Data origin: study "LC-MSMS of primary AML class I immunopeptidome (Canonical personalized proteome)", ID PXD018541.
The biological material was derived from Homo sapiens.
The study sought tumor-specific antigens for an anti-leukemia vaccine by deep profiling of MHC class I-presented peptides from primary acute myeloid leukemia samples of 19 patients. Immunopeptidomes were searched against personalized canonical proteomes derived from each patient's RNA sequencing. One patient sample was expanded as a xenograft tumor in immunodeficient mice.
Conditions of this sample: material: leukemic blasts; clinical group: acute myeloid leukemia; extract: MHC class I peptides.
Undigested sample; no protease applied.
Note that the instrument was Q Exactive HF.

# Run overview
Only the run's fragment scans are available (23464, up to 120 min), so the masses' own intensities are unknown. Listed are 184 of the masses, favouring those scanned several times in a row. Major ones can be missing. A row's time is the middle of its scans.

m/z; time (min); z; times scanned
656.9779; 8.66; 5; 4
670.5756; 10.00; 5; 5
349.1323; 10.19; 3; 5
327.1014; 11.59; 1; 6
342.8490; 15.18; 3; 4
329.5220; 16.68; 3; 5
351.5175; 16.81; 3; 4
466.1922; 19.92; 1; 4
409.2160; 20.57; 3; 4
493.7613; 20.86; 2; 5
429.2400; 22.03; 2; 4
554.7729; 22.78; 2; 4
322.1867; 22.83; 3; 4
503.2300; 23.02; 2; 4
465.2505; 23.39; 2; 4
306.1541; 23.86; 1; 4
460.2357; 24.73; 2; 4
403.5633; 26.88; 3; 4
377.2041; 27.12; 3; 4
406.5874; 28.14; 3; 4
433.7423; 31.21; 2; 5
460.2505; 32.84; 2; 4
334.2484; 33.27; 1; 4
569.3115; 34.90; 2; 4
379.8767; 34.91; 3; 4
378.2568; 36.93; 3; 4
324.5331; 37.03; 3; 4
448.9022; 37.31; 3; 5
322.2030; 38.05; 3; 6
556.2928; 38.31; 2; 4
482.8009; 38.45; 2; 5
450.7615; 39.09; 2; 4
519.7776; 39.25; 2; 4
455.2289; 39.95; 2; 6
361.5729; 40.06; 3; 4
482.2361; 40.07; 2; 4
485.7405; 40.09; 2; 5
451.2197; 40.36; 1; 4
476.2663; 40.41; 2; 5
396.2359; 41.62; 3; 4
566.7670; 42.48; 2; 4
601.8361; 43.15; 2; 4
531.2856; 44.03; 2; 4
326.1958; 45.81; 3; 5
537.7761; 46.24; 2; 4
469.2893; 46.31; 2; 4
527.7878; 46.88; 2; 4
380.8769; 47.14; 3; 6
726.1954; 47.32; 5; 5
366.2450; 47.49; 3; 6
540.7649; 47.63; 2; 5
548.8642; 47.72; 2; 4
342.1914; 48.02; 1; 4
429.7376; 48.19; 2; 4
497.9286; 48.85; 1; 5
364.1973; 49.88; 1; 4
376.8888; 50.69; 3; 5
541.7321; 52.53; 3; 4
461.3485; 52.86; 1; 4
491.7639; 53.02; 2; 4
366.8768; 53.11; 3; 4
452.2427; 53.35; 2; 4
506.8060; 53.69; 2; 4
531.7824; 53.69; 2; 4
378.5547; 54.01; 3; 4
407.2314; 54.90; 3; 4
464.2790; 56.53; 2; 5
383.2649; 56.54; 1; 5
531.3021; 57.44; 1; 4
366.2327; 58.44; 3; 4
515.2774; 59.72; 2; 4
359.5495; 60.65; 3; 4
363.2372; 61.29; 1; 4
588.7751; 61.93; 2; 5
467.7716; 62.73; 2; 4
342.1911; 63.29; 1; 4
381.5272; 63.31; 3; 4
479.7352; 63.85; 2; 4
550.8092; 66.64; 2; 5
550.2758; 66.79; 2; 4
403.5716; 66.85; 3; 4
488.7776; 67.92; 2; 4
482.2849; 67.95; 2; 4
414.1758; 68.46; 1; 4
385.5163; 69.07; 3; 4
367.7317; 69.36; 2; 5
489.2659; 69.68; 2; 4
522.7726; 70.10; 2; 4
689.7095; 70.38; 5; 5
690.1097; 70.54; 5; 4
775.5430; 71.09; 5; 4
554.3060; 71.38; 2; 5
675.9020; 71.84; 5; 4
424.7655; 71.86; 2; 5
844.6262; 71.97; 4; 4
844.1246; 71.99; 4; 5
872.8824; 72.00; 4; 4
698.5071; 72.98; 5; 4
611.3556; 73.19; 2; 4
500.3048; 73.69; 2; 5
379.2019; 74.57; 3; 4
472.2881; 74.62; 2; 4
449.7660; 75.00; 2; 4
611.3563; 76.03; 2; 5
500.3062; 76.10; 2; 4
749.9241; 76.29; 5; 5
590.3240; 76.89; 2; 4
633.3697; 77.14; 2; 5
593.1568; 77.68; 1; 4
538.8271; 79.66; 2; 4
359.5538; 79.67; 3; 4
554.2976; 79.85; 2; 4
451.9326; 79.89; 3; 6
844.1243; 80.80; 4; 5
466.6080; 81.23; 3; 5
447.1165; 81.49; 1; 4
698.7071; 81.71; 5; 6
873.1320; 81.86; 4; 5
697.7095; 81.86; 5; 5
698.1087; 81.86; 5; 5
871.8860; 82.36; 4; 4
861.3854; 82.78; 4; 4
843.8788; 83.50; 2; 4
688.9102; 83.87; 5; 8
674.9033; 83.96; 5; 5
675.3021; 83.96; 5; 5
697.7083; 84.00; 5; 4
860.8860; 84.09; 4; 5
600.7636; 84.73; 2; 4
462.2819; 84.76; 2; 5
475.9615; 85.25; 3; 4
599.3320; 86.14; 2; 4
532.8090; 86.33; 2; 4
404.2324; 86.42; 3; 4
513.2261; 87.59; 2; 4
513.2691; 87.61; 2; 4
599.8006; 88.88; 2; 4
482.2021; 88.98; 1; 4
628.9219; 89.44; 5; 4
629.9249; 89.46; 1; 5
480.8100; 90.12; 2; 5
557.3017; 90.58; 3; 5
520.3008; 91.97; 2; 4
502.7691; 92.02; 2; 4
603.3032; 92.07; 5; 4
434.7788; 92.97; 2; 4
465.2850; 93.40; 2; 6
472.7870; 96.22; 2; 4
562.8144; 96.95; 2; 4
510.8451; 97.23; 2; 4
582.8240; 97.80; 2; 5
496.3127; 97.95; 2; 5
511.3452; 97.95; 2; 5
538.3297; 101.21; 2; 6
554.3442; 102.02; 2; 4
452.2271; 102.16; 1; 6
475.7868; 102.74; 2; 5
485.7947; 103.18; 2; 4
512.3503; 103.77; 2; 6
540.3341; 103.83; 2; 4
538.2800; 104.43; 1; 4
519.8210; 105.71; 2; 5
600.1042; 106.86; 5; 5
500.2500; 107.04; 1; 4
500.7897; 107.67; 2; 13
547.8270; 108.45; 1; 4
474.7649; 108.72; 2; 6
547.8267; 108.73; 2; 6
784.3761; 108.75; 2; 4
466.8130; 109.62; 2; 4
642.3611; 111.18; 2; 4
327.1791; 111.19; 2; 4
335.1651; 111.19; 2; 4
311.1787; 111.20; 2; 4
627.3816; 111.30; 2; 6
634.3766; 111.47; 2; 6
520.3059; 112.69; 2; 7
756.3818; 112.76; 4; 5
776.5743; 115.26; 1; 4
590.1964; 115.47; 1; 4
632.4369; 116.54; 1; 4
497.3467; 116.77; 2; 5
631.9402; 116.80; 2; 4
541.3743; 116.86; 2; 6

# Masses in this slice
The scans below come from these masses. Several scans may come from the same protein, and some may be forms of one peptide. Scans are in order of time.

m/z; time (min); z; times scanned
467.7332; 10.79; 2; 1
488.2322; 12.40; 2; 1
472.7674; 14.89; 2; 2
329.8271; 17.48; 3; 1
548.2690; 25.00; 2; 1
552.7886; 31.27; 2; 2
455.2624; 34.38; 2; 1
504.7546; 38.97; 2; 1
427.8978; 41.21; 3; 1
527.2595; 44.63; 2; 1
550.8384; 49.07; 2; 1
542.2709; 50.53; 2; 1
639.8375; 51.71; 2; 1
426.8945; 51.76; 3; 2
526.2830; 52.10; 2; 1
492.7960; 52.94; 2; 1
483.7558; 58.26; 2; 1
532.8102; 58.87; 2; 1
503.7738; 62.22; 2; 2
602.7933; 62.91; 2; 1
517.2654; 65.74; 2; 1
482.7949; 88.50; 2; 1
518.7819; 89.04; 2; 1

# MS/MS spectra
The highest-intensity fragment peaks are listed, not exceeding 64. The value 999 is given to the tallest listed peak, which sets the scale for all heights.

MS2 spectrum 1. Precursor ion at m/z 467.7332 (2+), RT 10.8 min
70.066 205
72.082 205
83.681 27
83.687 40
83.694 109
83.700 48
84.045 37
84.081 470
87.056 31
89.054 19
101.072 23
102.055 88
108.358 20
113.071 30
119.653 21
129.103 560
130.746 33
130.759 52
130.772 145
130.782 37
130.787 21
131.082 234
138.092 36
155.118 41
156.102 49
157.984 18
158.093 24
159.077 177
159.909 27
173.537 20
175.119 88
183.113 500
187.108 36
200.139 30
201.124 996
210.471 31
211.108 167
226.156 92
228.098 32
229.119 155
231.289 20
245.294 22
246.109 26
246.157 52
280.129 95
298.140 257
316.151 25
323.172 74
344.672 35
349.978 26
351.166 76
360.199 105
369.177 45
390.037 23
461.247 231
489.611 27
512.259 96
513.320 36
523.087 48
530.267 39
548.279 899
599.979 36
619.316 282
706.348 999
Identified fragments: y1+ +R 175.119 | y2+ +A 246.157 | y3+ +N 360.199 | y4+ +T 461.247 | y5+ +S 548.279 | y6+ +A 619.316 | y7+ +S 706.348 | b2+ +EV 229.119 | b3+ +S 316.151 | y1-NH3+ 158.093 | y5-H2O+ 530.267 | y7-H2O++ 344.672 | b2-H2O+ 211.108 | b3-H2O+ 298.140 | b4-H2O+ 369.177 | a1+ 102.055 | a2+ 201.124 | internal SA-CO 131.082 | internal SA 159.077 | internal VS 187.108 | internal SAS-H2O 228.098 | internal SAS 246.109 | immonium V 72.082 | immonium E-H2O 84.045 | immonium N 87.056
Peptide: EVSASTNAR - 99%

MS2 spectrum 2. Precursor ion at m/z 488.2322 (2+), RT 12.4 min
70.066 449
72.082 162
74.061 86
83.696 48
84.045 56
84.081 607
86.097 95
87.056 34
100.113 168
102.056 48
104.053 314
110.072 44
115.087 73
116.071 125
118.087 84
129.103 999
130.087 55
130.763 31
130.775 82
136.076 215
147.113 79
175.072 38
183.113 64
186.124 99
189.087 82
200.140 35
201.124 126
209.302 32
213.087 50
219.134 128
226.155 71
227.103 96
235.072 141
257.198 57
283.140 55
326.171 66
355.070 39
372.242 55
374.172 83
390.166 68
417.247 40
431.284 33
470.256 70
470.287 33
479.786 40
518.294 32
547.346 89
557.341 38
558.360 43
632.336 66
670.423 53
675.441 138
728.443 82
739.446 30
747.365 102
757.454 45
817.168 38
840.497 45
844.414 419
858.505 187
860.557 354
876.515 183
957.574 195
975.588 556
Identified fragments: y1+ +K 147.113 | y4+ +AAQ 417.247 | y5+ +T 518.294 | y6+ +N 632.336 | y7+ +D 747.365 | y8+ +P 844.414 | y1-H2O+ 129.103 | y1-NH3+ 130.087 | immonium P 70.066 | immonium T 74.061 | immonium Q-NH3 84.045 | immonium K-NH3 84.081 | immonium N 87.056 | immonium M 104.053
Peptide: MPDNTAAQK - 98%
Another precursor seems to contribute: DGKKKISTV [z=2] - y1+ 118.087 | y2+ 219.134 | y5+ 547.346 | b5+ 557.341 | b6+ 670.423 | y6+ 675.441 | b7+ 757.454 | b8+ 858.505 | y8+ 860.557

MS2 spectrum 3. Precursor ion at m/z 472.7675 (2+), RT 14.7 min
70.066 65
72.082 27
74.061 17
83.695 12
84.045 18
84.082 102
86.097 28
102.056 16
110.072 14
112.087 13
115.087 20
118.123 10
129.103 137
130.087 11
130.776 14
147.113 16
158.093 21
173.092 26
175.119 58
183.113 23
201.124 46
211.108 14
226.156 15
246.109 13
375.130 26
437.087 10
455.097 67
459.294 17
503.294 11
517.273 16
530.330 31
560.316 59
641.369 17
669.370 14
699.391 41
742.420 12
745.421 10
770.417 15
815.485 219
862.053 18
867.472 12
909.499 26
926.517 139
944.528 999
Identified fragments: y1+ +R 175.119 | y5+ 503.294 | y6+ +G 560.316 | y8+ +VR 815.485 | b7+ 669.370 | b8+ +T 770.417 | y1-NH3+ 158.093 | y7-NH3+ 699.391 | b2-H2O+ 211.108 | a1+ 102.056 | a2+ 201.124 | a8+ 742.420 | precursor+ 944.528 | immonium V 72.082 | immonium T 74.061 | immonium E-H2O 84.045 | immonium L/I 86.097 | immonium R-NH3 112.087
Peptide: EVRGGGLTR - 99%

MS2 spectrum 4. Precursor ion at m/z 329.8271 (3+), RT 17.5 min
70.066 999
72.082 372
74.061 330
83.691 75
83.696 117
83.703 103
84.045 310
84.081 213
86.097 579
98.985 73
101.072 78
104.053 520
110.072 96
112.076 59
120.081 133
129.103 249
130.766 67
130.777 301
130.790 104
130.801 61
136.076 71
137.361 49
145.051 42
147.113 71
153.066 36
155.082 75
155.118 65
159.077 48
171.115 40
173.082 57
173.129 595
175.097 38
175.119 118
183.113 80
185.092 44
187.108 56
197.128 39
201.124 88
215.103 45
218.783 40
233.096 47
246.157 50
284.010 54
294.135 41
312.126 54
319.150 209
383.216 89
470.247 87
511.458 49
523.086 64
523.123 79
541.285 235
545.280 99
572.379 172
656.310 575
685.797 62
Identified fragments: y1+ +R 175.119 | y2+ +A 246.157 | y3+ +H 383.216 | y4+ +S 470.247 | y5+ +A 541.285 | y6+ +D 656.310 | b2+ +MT 233.096 | immonium V 72.082 | immonium T 74.061 | immonium M 104.053 | immonium H 110.072
Peptide: MTVDASHAR - 99%

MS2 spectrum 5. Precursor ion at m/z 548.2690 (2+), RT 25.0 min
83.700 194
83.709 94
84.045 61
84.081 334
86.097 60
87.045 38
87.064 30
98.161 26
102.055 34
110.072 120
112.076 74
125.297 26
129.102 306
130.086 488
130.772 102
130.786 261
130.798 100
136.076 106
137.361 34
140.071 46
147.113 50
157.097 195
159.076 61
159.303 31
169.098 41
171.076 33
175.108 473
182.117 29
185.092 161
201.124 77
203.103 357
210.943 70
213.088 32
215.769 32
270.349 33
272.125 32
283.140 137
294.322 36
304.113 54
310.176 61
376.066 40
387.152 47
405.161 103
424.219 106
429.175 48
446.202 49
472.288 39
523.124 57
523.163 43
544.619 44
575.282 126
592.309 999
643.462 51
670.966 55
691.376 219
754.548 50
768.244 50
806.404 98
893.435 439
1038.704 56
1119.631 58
Identified fragments: y1+ +K 147.113 | y2+ +Y 310.176 | y3+ +N 424.219 | y5+ +PA 592.309 | y6+ +V 691.376 | y7+ +D 806.404 | y8+ +S 893.435 | b2+ +TT 203.103 | b4+ +SD 405.161 | y1-H2O+ 129.102 | y1-NH3+ 130.086 | y5-NH3+ 575.282 | b2-H2O+ 185.092 | b3-H2O+ 272.125 | b4-H2O+ 387.152 | a2+ 175.108 | internal PA 169.098 | internal PAN 283.140 | internal TSD 304.113 | internal PANY 446.202 | immonium K-NH3 84.081 | immonium Y 136.076
Peptide: TTSDVPANYK - 99%

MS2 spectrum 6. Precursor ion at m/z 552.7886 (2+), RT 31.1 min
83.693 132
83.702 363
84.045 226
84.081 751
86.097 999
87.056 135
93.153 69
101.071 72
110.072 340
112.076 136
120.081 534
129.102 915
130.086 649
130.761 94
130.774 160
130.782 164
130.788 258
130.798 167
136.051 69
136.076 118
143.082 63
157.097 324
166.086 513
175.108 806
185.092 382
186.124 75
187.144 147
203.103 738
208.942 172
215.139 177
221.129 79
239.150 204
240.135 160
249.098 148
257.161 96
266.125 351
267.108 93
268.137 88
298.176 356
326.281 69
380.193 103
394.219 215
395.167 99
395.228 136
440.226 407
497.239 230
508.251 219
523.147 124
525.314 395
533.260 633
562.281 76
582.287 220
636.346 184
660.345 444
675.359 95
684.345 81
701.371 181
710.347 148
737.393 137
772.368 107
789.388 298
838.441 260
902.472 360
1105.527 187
Identified fragments: y1+ +F 166.086 | y3+ +KT 395.228 | y5+ +HQ 660.345 | y6+ +E 789.388 | y7+ +L 902.472 | b2+ +TT 203.103 | b5+ +LEH 582.287 | b6+ +Q 710.347 | b7+ +K 838.441 | y6-NH3+ 772.368 | b2-H2O+ 185.092 | b3-H2O+ 298.176 | a2+ 175.108 | internal LEH 380.193 | internal HQK 394.219 | internal EHQ 395.167 | internal LEHQ 508.251 | immonium E-H2O 84.045 | immonium K-NH3 84.081 | immonium L/I 86.097 | immonium Q 101.071 | immonium H 110.072 | immonium F 120.081
Peptide: TTLEHQKTF - 99%

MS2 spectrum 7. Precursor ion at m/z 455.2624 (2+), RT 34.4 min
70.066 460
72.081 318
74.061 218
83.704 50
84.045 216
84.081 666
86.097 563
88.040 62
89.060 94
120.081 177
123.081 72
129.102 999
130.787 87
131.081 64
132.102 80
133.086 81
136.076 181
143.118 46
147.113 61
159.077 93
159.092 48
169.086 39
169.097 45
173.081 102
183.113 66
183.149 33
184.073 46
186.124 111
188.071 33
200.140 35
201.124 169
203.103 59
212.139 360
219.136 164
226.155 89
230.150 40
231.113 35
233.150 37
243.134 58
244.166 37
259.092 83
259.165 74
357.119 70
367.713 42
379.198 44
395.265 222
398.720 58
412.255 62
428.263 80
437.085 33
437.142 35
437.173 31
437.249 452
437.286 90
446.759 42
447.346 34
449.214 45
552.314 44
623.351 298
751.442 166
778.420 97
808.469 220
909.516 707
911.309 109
Identified fragments: y1+ +L 132.102 | y2+ +T 233.150 | y4+ +RY 552.314 | y5+ +A 623.351 | y6+ +K 751.442 | y7+ +G 808.469 | b2+ +TG 159.077 | b7+ 778.420 | y6-NH3++ 367.713 | a1+ 74.061 | a2+ 131.081 | precursor+ 909.516 | immonium K-NH3 84.081 | immonium L/I 86.097 | immonium Y 136.076
Peptide: TGKARYTL - 99%

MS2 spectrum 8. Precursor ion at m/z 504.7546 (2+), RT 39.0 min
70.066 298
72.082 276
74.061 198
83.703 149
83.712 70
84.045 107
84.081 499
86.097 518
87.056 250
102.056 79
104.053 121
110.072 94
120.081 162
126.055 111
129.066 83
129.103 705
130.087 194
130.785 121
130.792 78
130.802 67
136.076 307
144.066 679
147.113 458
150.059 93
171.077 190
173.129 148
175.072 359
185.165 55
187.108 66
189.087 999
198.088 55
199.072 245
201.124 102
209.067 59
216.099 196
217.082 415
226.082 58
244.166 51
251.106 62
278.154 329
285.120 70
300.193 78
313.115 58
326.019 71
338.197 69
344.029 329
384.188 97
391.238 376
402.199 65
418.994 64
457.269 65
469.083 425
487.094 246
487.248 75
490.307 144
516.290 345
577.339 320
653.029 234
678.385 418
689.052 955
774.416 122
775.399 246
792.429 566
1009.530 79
Identified fragments: y1+ +K 147.113 | y2+ +M 278.154 | y3+ +L 391.238 | y4+ +V 490.307 | y5+ +S 577.339 | y6+ +T 678.385 | y7+ +N 792.429 | b2+ +DT 217.082 | y1-H2O+ 129.103 | y1-NH3+ 130.087 | y7-H2O+ 774.416 | y7-NH3+ 775.399 | b2-H2O+ 199.072 | b3-H2O+ 313.115 | a2+ 189.087 | internal SVL 300.193 | internal NTSV 402.199 | immonium V 72.082 | immonium T 74.061 | immonium K-NH3 84.081 | immonium L/I 86.097 | immonium N 87.056 | immonium M 104.053
Peptide: DTNTSVLMK - 99%

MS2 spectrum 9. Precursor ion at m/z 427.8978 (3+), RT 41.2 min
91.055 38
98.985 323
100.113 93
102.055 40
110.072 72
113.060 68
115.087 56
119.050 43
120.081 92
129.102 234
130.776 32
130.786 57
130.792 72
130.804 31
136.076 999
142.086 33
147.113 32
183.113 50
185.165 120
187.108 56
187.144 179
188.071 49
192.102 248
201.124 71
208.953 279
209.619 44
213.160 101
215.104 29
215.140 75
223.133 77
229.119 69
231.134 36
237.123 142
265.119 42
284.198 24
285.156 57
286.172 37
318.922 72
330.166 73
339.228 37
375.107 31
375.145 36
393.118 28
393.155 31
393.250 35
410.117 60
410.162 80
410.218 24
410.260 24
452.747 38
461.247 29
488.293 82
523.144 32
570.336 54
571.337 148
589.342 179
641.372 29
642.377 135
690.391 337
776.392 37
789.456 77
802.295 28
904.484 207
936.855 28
Identified fragments: y1+ +K 147.113 | y4+ +GQR 488.293 | y5+ +T 589.342 | y6+ +T 690.391 | y7+ +V 789.456 | y8+ +D 904.484 | y8++ 452.747 | b2+ +YT 265.119 | y1-H2O+ 129.102 | y5-H2O+ 571.337 | y5-H2O++ 286.172 | a2+ 237.123 | internal TLD 330.166 | immonium Y 136.076
Peptide: YTLDVTTGQRK - 99%

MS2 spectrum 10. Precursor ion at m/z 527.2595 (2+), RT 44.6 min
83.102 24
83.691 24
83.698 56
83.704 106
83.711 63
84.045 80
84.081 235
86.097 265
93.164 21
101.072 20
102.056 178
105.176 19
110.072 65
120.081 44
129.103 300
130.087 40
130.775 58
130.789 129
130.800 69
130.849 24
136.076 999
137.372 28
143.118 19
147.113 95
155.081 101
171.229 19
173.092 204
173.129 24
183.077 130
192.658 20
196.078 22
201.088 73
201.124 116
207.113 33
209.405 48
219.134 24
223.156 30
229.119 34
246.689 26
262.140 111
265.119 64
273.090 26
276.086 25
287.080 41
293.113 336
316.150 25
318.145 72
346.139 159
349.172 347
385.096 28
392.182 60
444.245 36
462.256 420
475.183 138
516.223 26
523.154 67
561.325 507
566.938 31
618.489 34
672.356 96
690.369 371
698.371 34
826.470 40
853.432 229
Identified fragments: y1+ +K 147.113 | y2+ +D 262.140 | y3+ +S 349.172 | y4+ +L 462.256 | y5+ +V 561.325 | y6+ +E 690.369 | y7+ +Y 853.432 | b2+ +EA 201.088 | y1-H2O+ 129.103 | y1-NH3+ 130.087 | y4-H2O+ 444.245 | y6-H2O+ 672.356 | b2-H2O+ 183.077 | b3-H2O+ 346.139 | b4-H2O+ 475.183 | a1+ 102.056 | a2+ 173.092 | internal LS-CO 173.129 | internal LS 201.124 | internal EV 229.119 | internal YE-CO 265.119 | internal YE 293.113 | internal LSD 316.150 | internal YEV 392.182 | immonium E-H2O 84.045 | immonium K-NH3 84.081 | immonium L/I 86.097 | immonium Y 136.076
Peptide: EAYEVLSDK - 99%

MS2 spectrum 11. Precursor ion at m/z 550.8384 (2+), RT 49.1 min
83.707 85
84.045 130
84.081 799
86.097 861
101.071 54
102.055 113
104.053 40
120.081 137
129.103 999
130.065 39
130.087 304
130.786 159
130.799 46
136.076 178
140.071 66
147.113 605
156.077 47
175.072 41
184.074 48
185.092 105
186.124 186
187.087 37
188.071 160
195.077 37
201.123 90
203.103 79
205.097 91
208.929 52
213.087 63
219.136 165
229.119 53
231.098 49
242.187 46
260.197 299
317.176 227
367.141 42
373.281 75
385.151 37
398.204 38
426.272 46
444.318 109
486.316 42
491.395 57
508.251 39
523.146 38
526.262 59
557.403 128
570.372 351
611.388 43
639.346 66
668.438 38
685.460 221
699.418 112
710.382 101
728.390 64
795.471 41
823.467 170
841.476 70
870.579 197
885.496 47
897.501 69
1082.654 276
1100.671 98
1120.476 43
Identified fragments: y1+ +K 147.113 | y2+ +L 260.197 | y3+ +L 373.281 | y4+ +A 444.318 | y5+ +L 557.403 | y6+ +Q 685.460 | y8+ +GK 870.579 | y9++ +T 486.316 | b2+ +ET 231.098 | b7+ 728.390 | b8+ +L 841.476 | y1-H2O+ 129.103 | y1-NH3+ 130.087 | y2-H2O+ 242.187 | y6-NH3+ 668.438 | b2-H2O+ 213.087 | b4-H2O+ 398.204 | b5-H2O+ 526.262 | b6-H2O+ 639.346 | b7-H2O+ 710.382 | b8-H2O+ 823.467 | a1+ 102.055 | a2+ 203.103 | precursor+ 1100.671 | internal GK 186.124 | internal QLAL 426.272 | immonium E-H2O 84.045 | immonium K-NH3 84.081 | immonium L/I 86.097 | immonium Q 101.071
Peptide: ETGKQLALLK - 99%

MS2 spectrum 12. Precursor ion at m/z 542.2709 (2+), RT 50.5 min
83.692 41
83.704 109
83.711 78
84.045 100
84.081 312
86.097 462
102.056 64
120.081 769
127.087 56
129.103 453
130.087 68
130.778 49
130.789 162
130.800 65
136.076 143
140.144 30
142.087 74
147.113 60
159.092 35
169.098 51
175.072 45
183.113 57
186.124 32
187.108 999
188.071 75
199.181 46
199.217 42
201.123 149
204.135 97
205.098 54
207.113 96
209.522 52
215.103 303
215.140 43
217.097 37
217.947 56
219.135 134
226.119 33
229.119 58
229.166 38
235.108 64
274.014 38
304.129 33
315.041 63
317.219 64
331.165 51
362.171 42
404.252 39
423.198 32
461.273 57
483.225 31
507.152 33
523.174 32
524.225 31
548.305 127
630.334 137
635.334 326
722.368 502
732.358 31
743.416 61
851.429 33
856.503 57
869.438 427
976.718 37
Identified fragments: y1+ +K 147.113 | y2+ +G 204.135 | y3+ +L 317.219 | y4+ +S 404.252 | y5+ +G 461.273 | y6+ +S 548.305 | y7+ +S 635.334 | y8+ +S 722.368 | y9+ +F 869.438 | b2+ +DV 215.103 | b3+ +F 362.171 | y1-H2O+ 129.103 | y1-NH3+ 130.087 | y2-H2O+ 186.124 | y9-H2O+ 851.429 | a2+ 187.108 | internal SS 175.072 | internal SL-H2O 183.113 | internal SL 201.123 | internal FS-CO 207.113 | internal FS-H2O 217.097 | internal FS 235.108 | immonium K-NH3 84.081 | immonium L/I 86.097 | immonium F 120.081
Peptide: DVFSSSGSLGK - 99%

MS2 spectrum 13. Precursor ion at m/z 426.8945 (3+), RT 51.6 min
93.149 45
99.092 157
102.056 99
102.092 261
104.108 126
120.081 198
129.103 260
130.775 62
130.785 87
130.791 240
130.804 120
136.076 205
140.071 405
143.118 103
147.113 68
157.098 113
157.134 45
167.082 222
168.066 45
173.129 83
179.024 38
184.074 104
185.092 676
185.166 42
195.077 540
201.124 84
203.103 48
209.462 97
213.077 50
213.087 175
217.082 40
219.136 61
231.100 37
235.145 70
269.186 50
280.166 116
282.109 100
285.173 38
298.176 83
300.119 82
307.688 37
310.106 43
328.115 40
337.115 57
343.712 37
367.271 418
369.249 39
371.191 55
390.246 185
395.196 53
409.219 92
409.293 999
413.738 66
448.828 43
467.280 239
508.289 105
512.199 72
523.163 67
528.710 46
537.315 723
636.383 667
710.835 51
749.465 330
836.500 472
Identified fragments: y1+ +K 147.113 | y3+ +SR 390.246 | y4+ +F 537.315 | y5+ +V 636.383 | y6+ +L 749.465 | y7+ +S 836.500 | y8++ +P 467.280 | b2+ +ET 231.100 | y1-H2O+ 129.103 | b2-H2O+ 213.087 | b3-H2O+ 328.115 | b5-H2O+ 512.199 | a1+ 102.056 | a2+ 203.103 | internal PSL-H2O 280.166 | internal DPS-H2O 282.109 | internal PSL 298.176 | internal DPS 300.119 | immonium F 120.081
Peptide: ETDPSLVFSRK - 99%

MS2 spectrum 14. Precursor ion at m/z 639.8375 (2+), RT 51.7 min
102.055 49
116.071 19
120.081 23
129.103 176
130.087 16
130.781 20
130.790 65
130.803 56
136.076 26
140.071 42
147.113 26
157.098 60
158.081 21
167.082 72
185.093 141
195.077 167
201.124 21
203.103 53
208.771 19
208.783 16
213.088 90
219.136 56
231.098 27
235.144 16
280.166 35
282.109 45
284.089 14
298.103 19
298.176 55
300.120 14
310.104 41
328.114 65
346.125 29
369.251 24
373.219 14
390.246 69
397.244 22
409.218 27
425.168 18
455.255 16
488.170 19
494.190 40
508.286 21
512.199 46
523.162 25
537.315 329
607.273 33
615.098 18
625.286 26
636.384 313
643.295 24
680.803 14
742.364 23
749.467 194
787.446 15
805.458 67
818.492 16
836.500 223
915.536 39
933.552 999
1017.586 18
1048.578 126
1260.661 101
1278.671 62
Same neutral mass as scan 13, at another charge and at about the same time. Recurring here: scan 13's b2+, y1+, y3+, y4+, y5+, y6+ and y7+.
Identified fragments: y1+ +K 147.113 | y3+ +SR 390.246 | y4+ +F 537.315 | y5+ +V 636.384 | y6+ +L 749.467 | y7+ +S 836.500 | y8+ +P 933.552 | y9+ +D 1048.578 | b2+ +ET 231.098 | b3+ +D 346.125 | b6+ +PSL 643.295 | b7+ +V 742.364 | y1-H2O+ 129.103 | y1-NH3+ 130.087 | y3-NH3+ 373.219 | y7-H2O+ 818.492 | y8-H2O+ 915.536 | b2-H2O+ 213.088 | b3-H2O+ 328.114 | b4-H2O+ 425.168 | b5-H2O+ 512.199 | b6-H2O+ 625.286 | a1+ 102.055 | a2+ 203.103 | precursor+ 1278.671 | internal PS-CO 157.098 | internal PS-H2O 167.082 | internal PS 185.093 | internal SL 201.124 | internal PSL-H2O 280.166 | internal DPS-H2O 282.109 | internal PSL 298.176 | internal DPS 300.120 | internal PSLV 397.244 | immonium F 120.081
Peptide: ETDPSLVFSRK - 99%

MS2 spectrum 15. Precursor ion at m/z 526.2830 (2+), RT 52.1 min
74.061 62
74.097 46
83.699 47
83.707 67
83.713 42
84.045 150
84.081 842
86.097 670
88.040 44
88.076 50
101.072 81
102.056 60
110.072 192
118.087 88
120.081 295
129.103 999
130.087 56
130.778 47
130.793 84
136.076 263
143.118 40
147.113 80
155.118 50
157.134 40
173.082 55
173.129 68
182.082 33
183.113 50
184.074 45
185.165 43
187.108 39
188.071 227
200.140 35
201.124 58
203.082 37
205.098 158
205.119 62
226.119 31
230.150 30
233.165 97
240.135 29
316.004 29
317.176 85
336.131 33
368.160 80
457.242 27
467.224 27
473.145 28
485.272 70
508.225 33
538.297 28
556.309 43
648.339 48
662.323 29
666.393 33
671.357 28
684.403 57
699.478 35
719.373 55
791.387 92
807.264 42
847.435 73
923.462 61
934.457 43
Identified fragments: y1+ +W 205.098 | y2+ +Y 368.160 | y3+ +V 467.224 | y8+ 923.462 | b2+ +KA 200.140 | b5+ +AGE 457.242 | b7+ +KV 684.403 | b2-NH3+ 183.113 | b7-H2O+ 666.393 | immonium E-H2O 84.045 | immonium K-NH3 84.081 | immonium E 102.056 | immonium Y 136.076
Peptide: KAAGEKVYW - 90%

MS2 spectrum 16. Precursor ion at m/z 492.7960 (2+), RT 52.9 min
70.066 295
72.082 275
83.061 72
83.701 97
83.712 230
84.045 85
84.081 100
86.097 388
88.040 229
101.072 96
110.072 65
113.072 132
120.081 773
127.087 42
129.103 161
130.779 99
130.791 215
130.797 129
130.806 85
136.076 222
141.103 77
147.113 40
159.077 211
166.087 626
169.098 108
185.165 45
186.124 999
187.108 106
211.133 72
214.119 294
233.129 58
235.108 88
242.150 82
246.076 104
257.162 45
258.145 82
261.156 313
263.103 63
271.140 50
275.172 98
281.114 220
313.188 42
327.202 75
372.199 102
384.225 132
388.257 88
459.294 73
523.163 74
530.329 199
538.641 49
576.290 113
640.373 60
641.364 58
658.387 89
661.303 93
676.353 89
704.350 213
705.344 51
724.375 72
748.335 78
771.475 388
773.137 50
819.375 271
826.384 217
Identified fragments: y1+ +K 147.113 | y2+ +Q 275.172 | y3+ +I 388.257 | y4+ +A 459.294 | y5+ +A 530.329 | y6+ +Q 658.387 | y7+ +L 771.475 | b2+ +NV 214.119 | b3+ +L 327.202 | y1-H2O+ 129.103 | y2-H2O+ 257.162 | y2-NH3+ 258.145 | y6-NH3+ 641.364 | a2+ 186.124 | internal QAA 271.140 | internal LQA 313.188 | internal LQAA 384.225 | immonium V 72.082 | immonium Q-NH3 84.045 | immonium K-NH3 84.081 | immonium L/I 86.097 | immonium Q 101.072
Peptide: NVLQAAIQK - 99%

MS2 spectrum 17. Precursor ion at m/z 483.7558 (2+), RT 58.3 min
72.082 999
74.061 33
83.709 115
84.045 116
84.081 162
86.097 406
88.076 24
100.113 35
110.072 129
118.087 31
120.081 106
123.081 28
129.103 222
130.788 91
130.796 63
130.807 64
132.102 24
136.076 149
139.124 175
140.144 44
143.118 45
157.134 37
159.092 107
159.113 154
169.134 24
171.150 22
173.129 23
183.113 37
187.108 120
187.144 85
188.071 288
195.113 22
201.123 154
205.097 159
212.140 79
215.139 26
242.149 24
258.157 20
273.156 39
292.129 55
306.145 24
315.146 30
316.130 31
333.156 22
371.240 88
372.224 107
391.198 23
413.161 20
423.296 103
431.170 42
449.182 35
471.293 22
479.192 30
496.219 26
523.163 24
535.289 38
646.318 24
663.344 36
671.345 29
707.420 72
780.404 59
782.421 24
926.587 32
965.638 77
Identified fragments: y1+ +W 205.097 | y2+ +Q 333.156 | y3+ +Y 496.219 | y6+ +GKV 780.404 | b2+ +VS 187.108 | b4+ +GK 372.224 | b5+ +V 471.293 | y2-H2O+ 315.146 | y2-NH3+ 316.130 | y3-NH3+ 479.192 | a2+ 159.113 | internal SGK 273.156 | internal VYQ 391.198 | immonium V 72.082 | immonium Q-NH3 84.045 | immonium K-NH3 84.081 | immonium Y 136.076 | immonium W 159.092
Peptide: VSGKVYQW - 98%

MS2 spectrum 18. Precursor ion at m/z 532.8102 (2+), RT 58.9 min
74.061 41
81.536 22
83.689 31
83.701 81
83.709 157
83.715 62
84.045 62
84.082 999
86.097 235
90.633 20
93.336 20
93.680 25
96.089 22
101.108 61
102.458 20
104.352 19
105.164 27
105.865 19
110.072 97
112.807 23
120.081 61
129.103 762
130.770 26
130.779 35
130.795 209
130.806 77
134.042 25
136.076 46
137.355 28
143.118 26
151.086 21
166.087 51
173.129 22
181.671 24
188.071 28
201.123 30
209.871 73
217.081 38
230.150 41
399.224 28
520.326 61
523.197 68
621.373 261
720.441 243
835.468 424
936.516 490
Identified fragments: y1+ +F 166.087 | y4+ +VVR 520.326 | y5+ +T 621.373 | y6+ +V 720.441 | y7+ +D 835.468 | y8+ +T 936.516 | b2+ +KT 230.150 | a1+ 101.108 | immonium T 74.061 | immonium K-NH3 84.082 | immonium F 120.081
Peptide: KTDVTVVRF - 99%

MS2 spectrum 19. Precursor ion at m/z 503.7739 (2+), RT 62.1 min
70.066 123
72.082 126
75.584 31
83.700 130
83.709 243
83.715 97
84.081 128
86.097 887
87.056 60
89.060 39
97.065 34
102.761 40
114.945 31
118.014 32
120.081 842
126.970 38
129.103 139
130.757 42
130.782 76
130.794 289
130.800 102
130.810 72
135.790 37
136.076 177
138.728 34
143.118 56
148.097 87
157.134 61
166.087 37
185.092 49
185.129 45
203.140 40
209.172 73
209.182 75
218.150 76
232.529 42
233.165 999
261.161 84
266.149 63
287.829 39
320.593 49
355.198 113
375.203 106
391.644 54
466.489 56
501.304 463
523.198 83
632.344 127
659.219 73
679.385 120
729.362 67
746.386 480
Identified fragments: y2+ +AK 218.150 | y5+ +PSV 501.304 | y6+ +M 632.344 | y7+ +N 746.386 | b2+ +FI 261.161 | b3+ +N 375.203 | y1-H2O+ 129.103 | y7-NH3+ 729.362 | a2+ 233.165 | internal PS 185.092 | internal PSVA 355.198 | immonium P 70.066 | immonium V 72.082 | immonium K-NH3 84.081 | immonium L/I 86.097 | immonium N 87.056 | immonium F 120.081
Peptide: FINMPSVAK - 98%

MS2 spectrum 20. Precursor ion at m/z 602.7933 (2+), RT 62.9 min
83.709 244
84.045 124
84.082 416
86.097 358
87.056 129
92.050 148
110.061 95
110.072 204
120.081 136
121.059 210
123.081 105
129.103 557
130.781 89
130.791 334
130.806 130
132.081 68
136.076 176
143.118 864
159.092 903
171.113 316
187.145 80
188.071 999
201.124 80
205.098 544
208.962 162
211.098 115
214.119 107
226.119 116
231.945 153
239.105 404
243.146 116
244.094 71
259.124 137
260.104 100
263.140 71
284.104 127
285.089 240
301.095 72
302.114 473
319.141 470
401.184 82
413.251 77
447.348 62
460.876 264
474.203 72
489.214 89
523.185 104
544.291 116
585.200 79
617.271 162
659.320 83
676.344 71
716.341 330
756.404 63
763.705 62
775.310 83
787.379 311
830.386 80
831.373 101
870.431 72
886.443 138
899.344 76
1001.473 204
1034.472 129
Identified fragments: y1+ +W 205.098 | y2+ +N 319.141 | y8+ 1034.472 | b2+ +AV 171.113 | b4+ +NK 413.251 | b5+ +M 544.291 | b6+ +D 659.320 | b7+ +Q 787.379 | b8+ +V 886.443 | y2-NH3+ 302.114 | y3-NH3+ 401.184 | y6-NH3+ 775.310 | a2+ 143.118 | internal MDQV 474.203 | internal NKMD 489.214 | immonium Q-NH3 84.045 | immonium K-NH3 84.082 | immonium N 87.056 | immonium W 159.092
Peptide: AVNKMDQVNW - 99%

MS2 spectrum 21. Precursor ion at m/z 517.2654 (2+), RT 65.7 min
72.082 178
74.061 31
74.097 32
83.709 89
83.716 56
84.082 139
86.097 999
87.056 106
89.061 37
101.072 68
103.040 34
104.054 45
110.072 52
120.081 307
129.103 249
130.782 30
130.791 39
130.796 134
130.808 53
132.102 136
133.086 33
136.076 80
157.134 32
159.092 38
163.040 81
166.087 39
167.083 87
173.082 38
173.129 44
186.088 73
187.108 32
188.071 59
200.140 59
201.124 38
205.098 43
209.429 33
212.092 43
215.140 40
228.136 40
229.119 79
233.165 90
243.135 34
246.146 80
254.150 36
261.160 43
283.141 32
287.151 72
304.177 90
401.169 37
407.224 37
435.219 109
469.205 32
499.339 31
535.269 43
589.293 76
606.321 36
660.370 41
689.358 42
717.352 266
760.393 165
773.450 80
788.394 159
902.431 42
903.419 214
Identified fragments: y1+ +L 132.102 | y2+ +N 246.146 | b2+ +FR 304.177 | b3+ +M 435.219 | b5+ +PG 589.293 | b6+ +Q 717.352 | b7+ +A 788.394 | b8+ +N 902.431 | y2-H2O+ 228.136 | y2-NH3+ 229.119 | b2-NH3+ 287.151 | a3+ 407.224 | a6+ 689.358 | a7+ 760.393 | internal GQ 186.088 | internal PGQ 283.141 | immonium L/I 86.097 | immonium N 87.056 | immonium Q 101.072 | immonium M 104.054 | immonium F 120.081
Peptide: FRMPGQANL - 95%

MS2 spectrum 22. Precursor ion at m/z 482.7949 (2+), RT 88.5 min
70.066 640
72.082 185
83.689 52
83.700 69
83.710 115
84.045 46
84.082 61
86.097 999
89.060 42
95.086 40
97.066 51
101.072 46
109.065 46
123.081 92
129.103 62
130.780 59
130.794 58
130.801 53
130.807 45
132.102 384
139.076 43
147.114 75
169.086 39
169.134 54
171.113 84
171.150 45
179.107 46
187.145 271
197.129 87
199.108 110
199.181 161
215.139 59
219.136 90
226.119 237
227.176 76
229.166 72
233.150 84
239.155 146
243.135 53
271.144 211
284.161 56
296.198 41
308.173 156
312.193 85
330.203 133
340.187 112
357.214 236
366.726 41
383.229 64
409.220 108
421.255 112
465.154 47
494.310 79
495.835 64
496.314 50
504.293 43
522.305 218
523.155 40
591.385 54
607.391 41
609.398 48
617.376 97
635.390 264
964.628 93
Identified fragments: y1+ +L 132.102 | y2+ +T 233.150 | y3+ +P 330.203 | b2+ +TL 215.139 | b4+ +GH 409.220 | b5+ +I 522.305 | b6+ +L 635.390 | b7++ +P 366.726 | y3-H2O+ 312.193 | b2-H2O+ 197.129 | b5-H2O+ 504.293 | b6-H2O+ 617.376 | a2+ 187.145 | a5+ 494.310 | a6+ 607.391 | internal LG 171.113 | internal PT 199.108 | internal IL-CO 199.181 | internal IL 227.176 | internal LGH 308.173 | internal LGHI 421.255 | immonium P 70.066 | immonium L/I 86.097
Peptide: TLGHILPTL - 95%

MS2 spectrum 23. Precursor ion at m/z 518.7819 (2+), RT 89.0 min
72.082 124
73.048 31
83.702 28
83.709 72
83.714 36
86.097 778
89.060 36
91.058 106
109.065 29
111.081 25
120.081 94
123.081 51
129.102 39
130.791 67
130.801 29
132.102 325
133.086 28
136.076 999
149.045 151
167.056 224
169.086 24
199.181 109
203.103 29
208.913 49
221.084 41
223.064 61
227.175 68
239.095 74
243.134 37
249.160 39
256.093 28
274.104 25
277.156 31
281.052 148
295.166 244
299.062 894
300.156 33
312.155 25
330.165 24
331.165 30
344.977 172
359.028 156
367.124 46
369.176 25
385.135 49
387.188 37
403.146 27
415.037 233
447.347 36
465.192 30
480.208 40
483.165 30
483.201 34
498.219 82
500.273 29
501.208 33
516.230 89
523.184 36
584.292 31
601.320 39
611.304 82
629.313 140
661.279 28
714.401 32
Identified fragments: y1+ +L 132.102 | y2+ +Y 295.166 | b2+ +LL 227.175 | b5+ +EGS 500.273 | b6+ +E 629.313 | y2-H2O+ 277.156 | b6-H2O+ 611.304 | a2+ 199.181 | a6+ 601.320 | internal LE 243.134 | internal EGS-H2O 256.093 | internal EGS 274.104 | internal LEG 300.156 | internal SEI-H2O 312.155 | internal SEI 330.165 | internal LEGS 387.188 | internal EGSE 403.146 | immonium L/I 86.097 | immonium Y 136.076
Peptide: LLEGSEIYL - 99%

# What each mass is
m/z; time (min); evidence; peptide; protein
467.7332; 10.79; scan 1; EVSASTNAR; NIPBL
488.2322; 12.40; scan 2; MPDNTAAQK; MYH9 (or a close relative)
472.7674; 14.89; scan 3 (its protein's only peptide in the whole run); EVRGGGLTR; SKA1 (rests on one peptide)
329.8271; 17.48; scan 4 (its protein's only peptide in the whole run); MTVDASHAR; SAP130 (rests on one peptide)
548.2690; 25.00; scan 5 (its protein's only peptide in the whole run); TTSDVPANYK; TBC1D22B (rests on one peptide)
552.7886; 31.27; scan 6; TTLEHQKTF; EIF3I
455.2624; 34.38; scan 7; TGKARYTL; PLXND1
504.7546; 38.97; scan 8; DTNTSVLMK; CKAP5
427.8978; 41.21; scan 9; YTLDVTTGQRK; SYNCRIP (or a close relative)
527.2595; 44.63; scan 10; EAYEVLSDK; DNAJB2
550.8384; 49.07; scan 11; ETGKQLALLK; EIF3I
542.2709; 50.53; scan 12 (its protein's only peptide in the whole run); DVFSSSGSLGK; MRGBP (rests on one peptide)
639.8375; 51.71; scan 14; ETDPSLVFSRK; NIPBL
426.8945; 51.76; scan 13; ETDPSLVFSRK; NIPBL
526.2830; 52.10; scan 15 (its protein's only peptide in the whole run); KAAGEKVYW; FLYWCH1 (rests on one peptide)
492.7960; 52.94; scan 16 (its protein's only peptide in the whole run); NVLQAAIQK; CFLAR (rests on one peptide)
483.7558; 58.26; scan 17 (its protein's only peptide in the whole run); VSGKVYQW; FASN (rests on one peptide)
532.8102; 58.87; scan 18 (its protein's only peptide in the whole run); KTDVTVVRF; MAP3K5 (rests on one peptide)
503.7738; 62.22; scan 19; FINMPSVAK; PHF3
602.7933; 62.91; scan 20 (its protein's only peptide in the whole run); AVNKMDQVNW; HBS1L (rests on one peptide)
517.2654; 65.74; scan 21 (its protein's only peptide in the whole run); FRMPGQANL; ARHGAP22 (rests on one peptide)
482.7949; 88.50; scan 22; TLGHILPTL; LPIN1
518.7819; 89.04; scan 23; LLEGSEIYL; VMA12

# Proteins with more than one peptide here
- Scans 1, 13 and 14: 2 peptides of Nipped-B-like protein (NIPBL, Q6KC79). These scans cover residues 1664-1674 and 2638-2646 of its 2804 residues.
- Scans 6 and 11: 2 peptides of Eukaryotic translation initiation factor 3 subunit I (EIF3I, Q13347). These scans cover residues 82-91 and 218-226 of its 325 residues.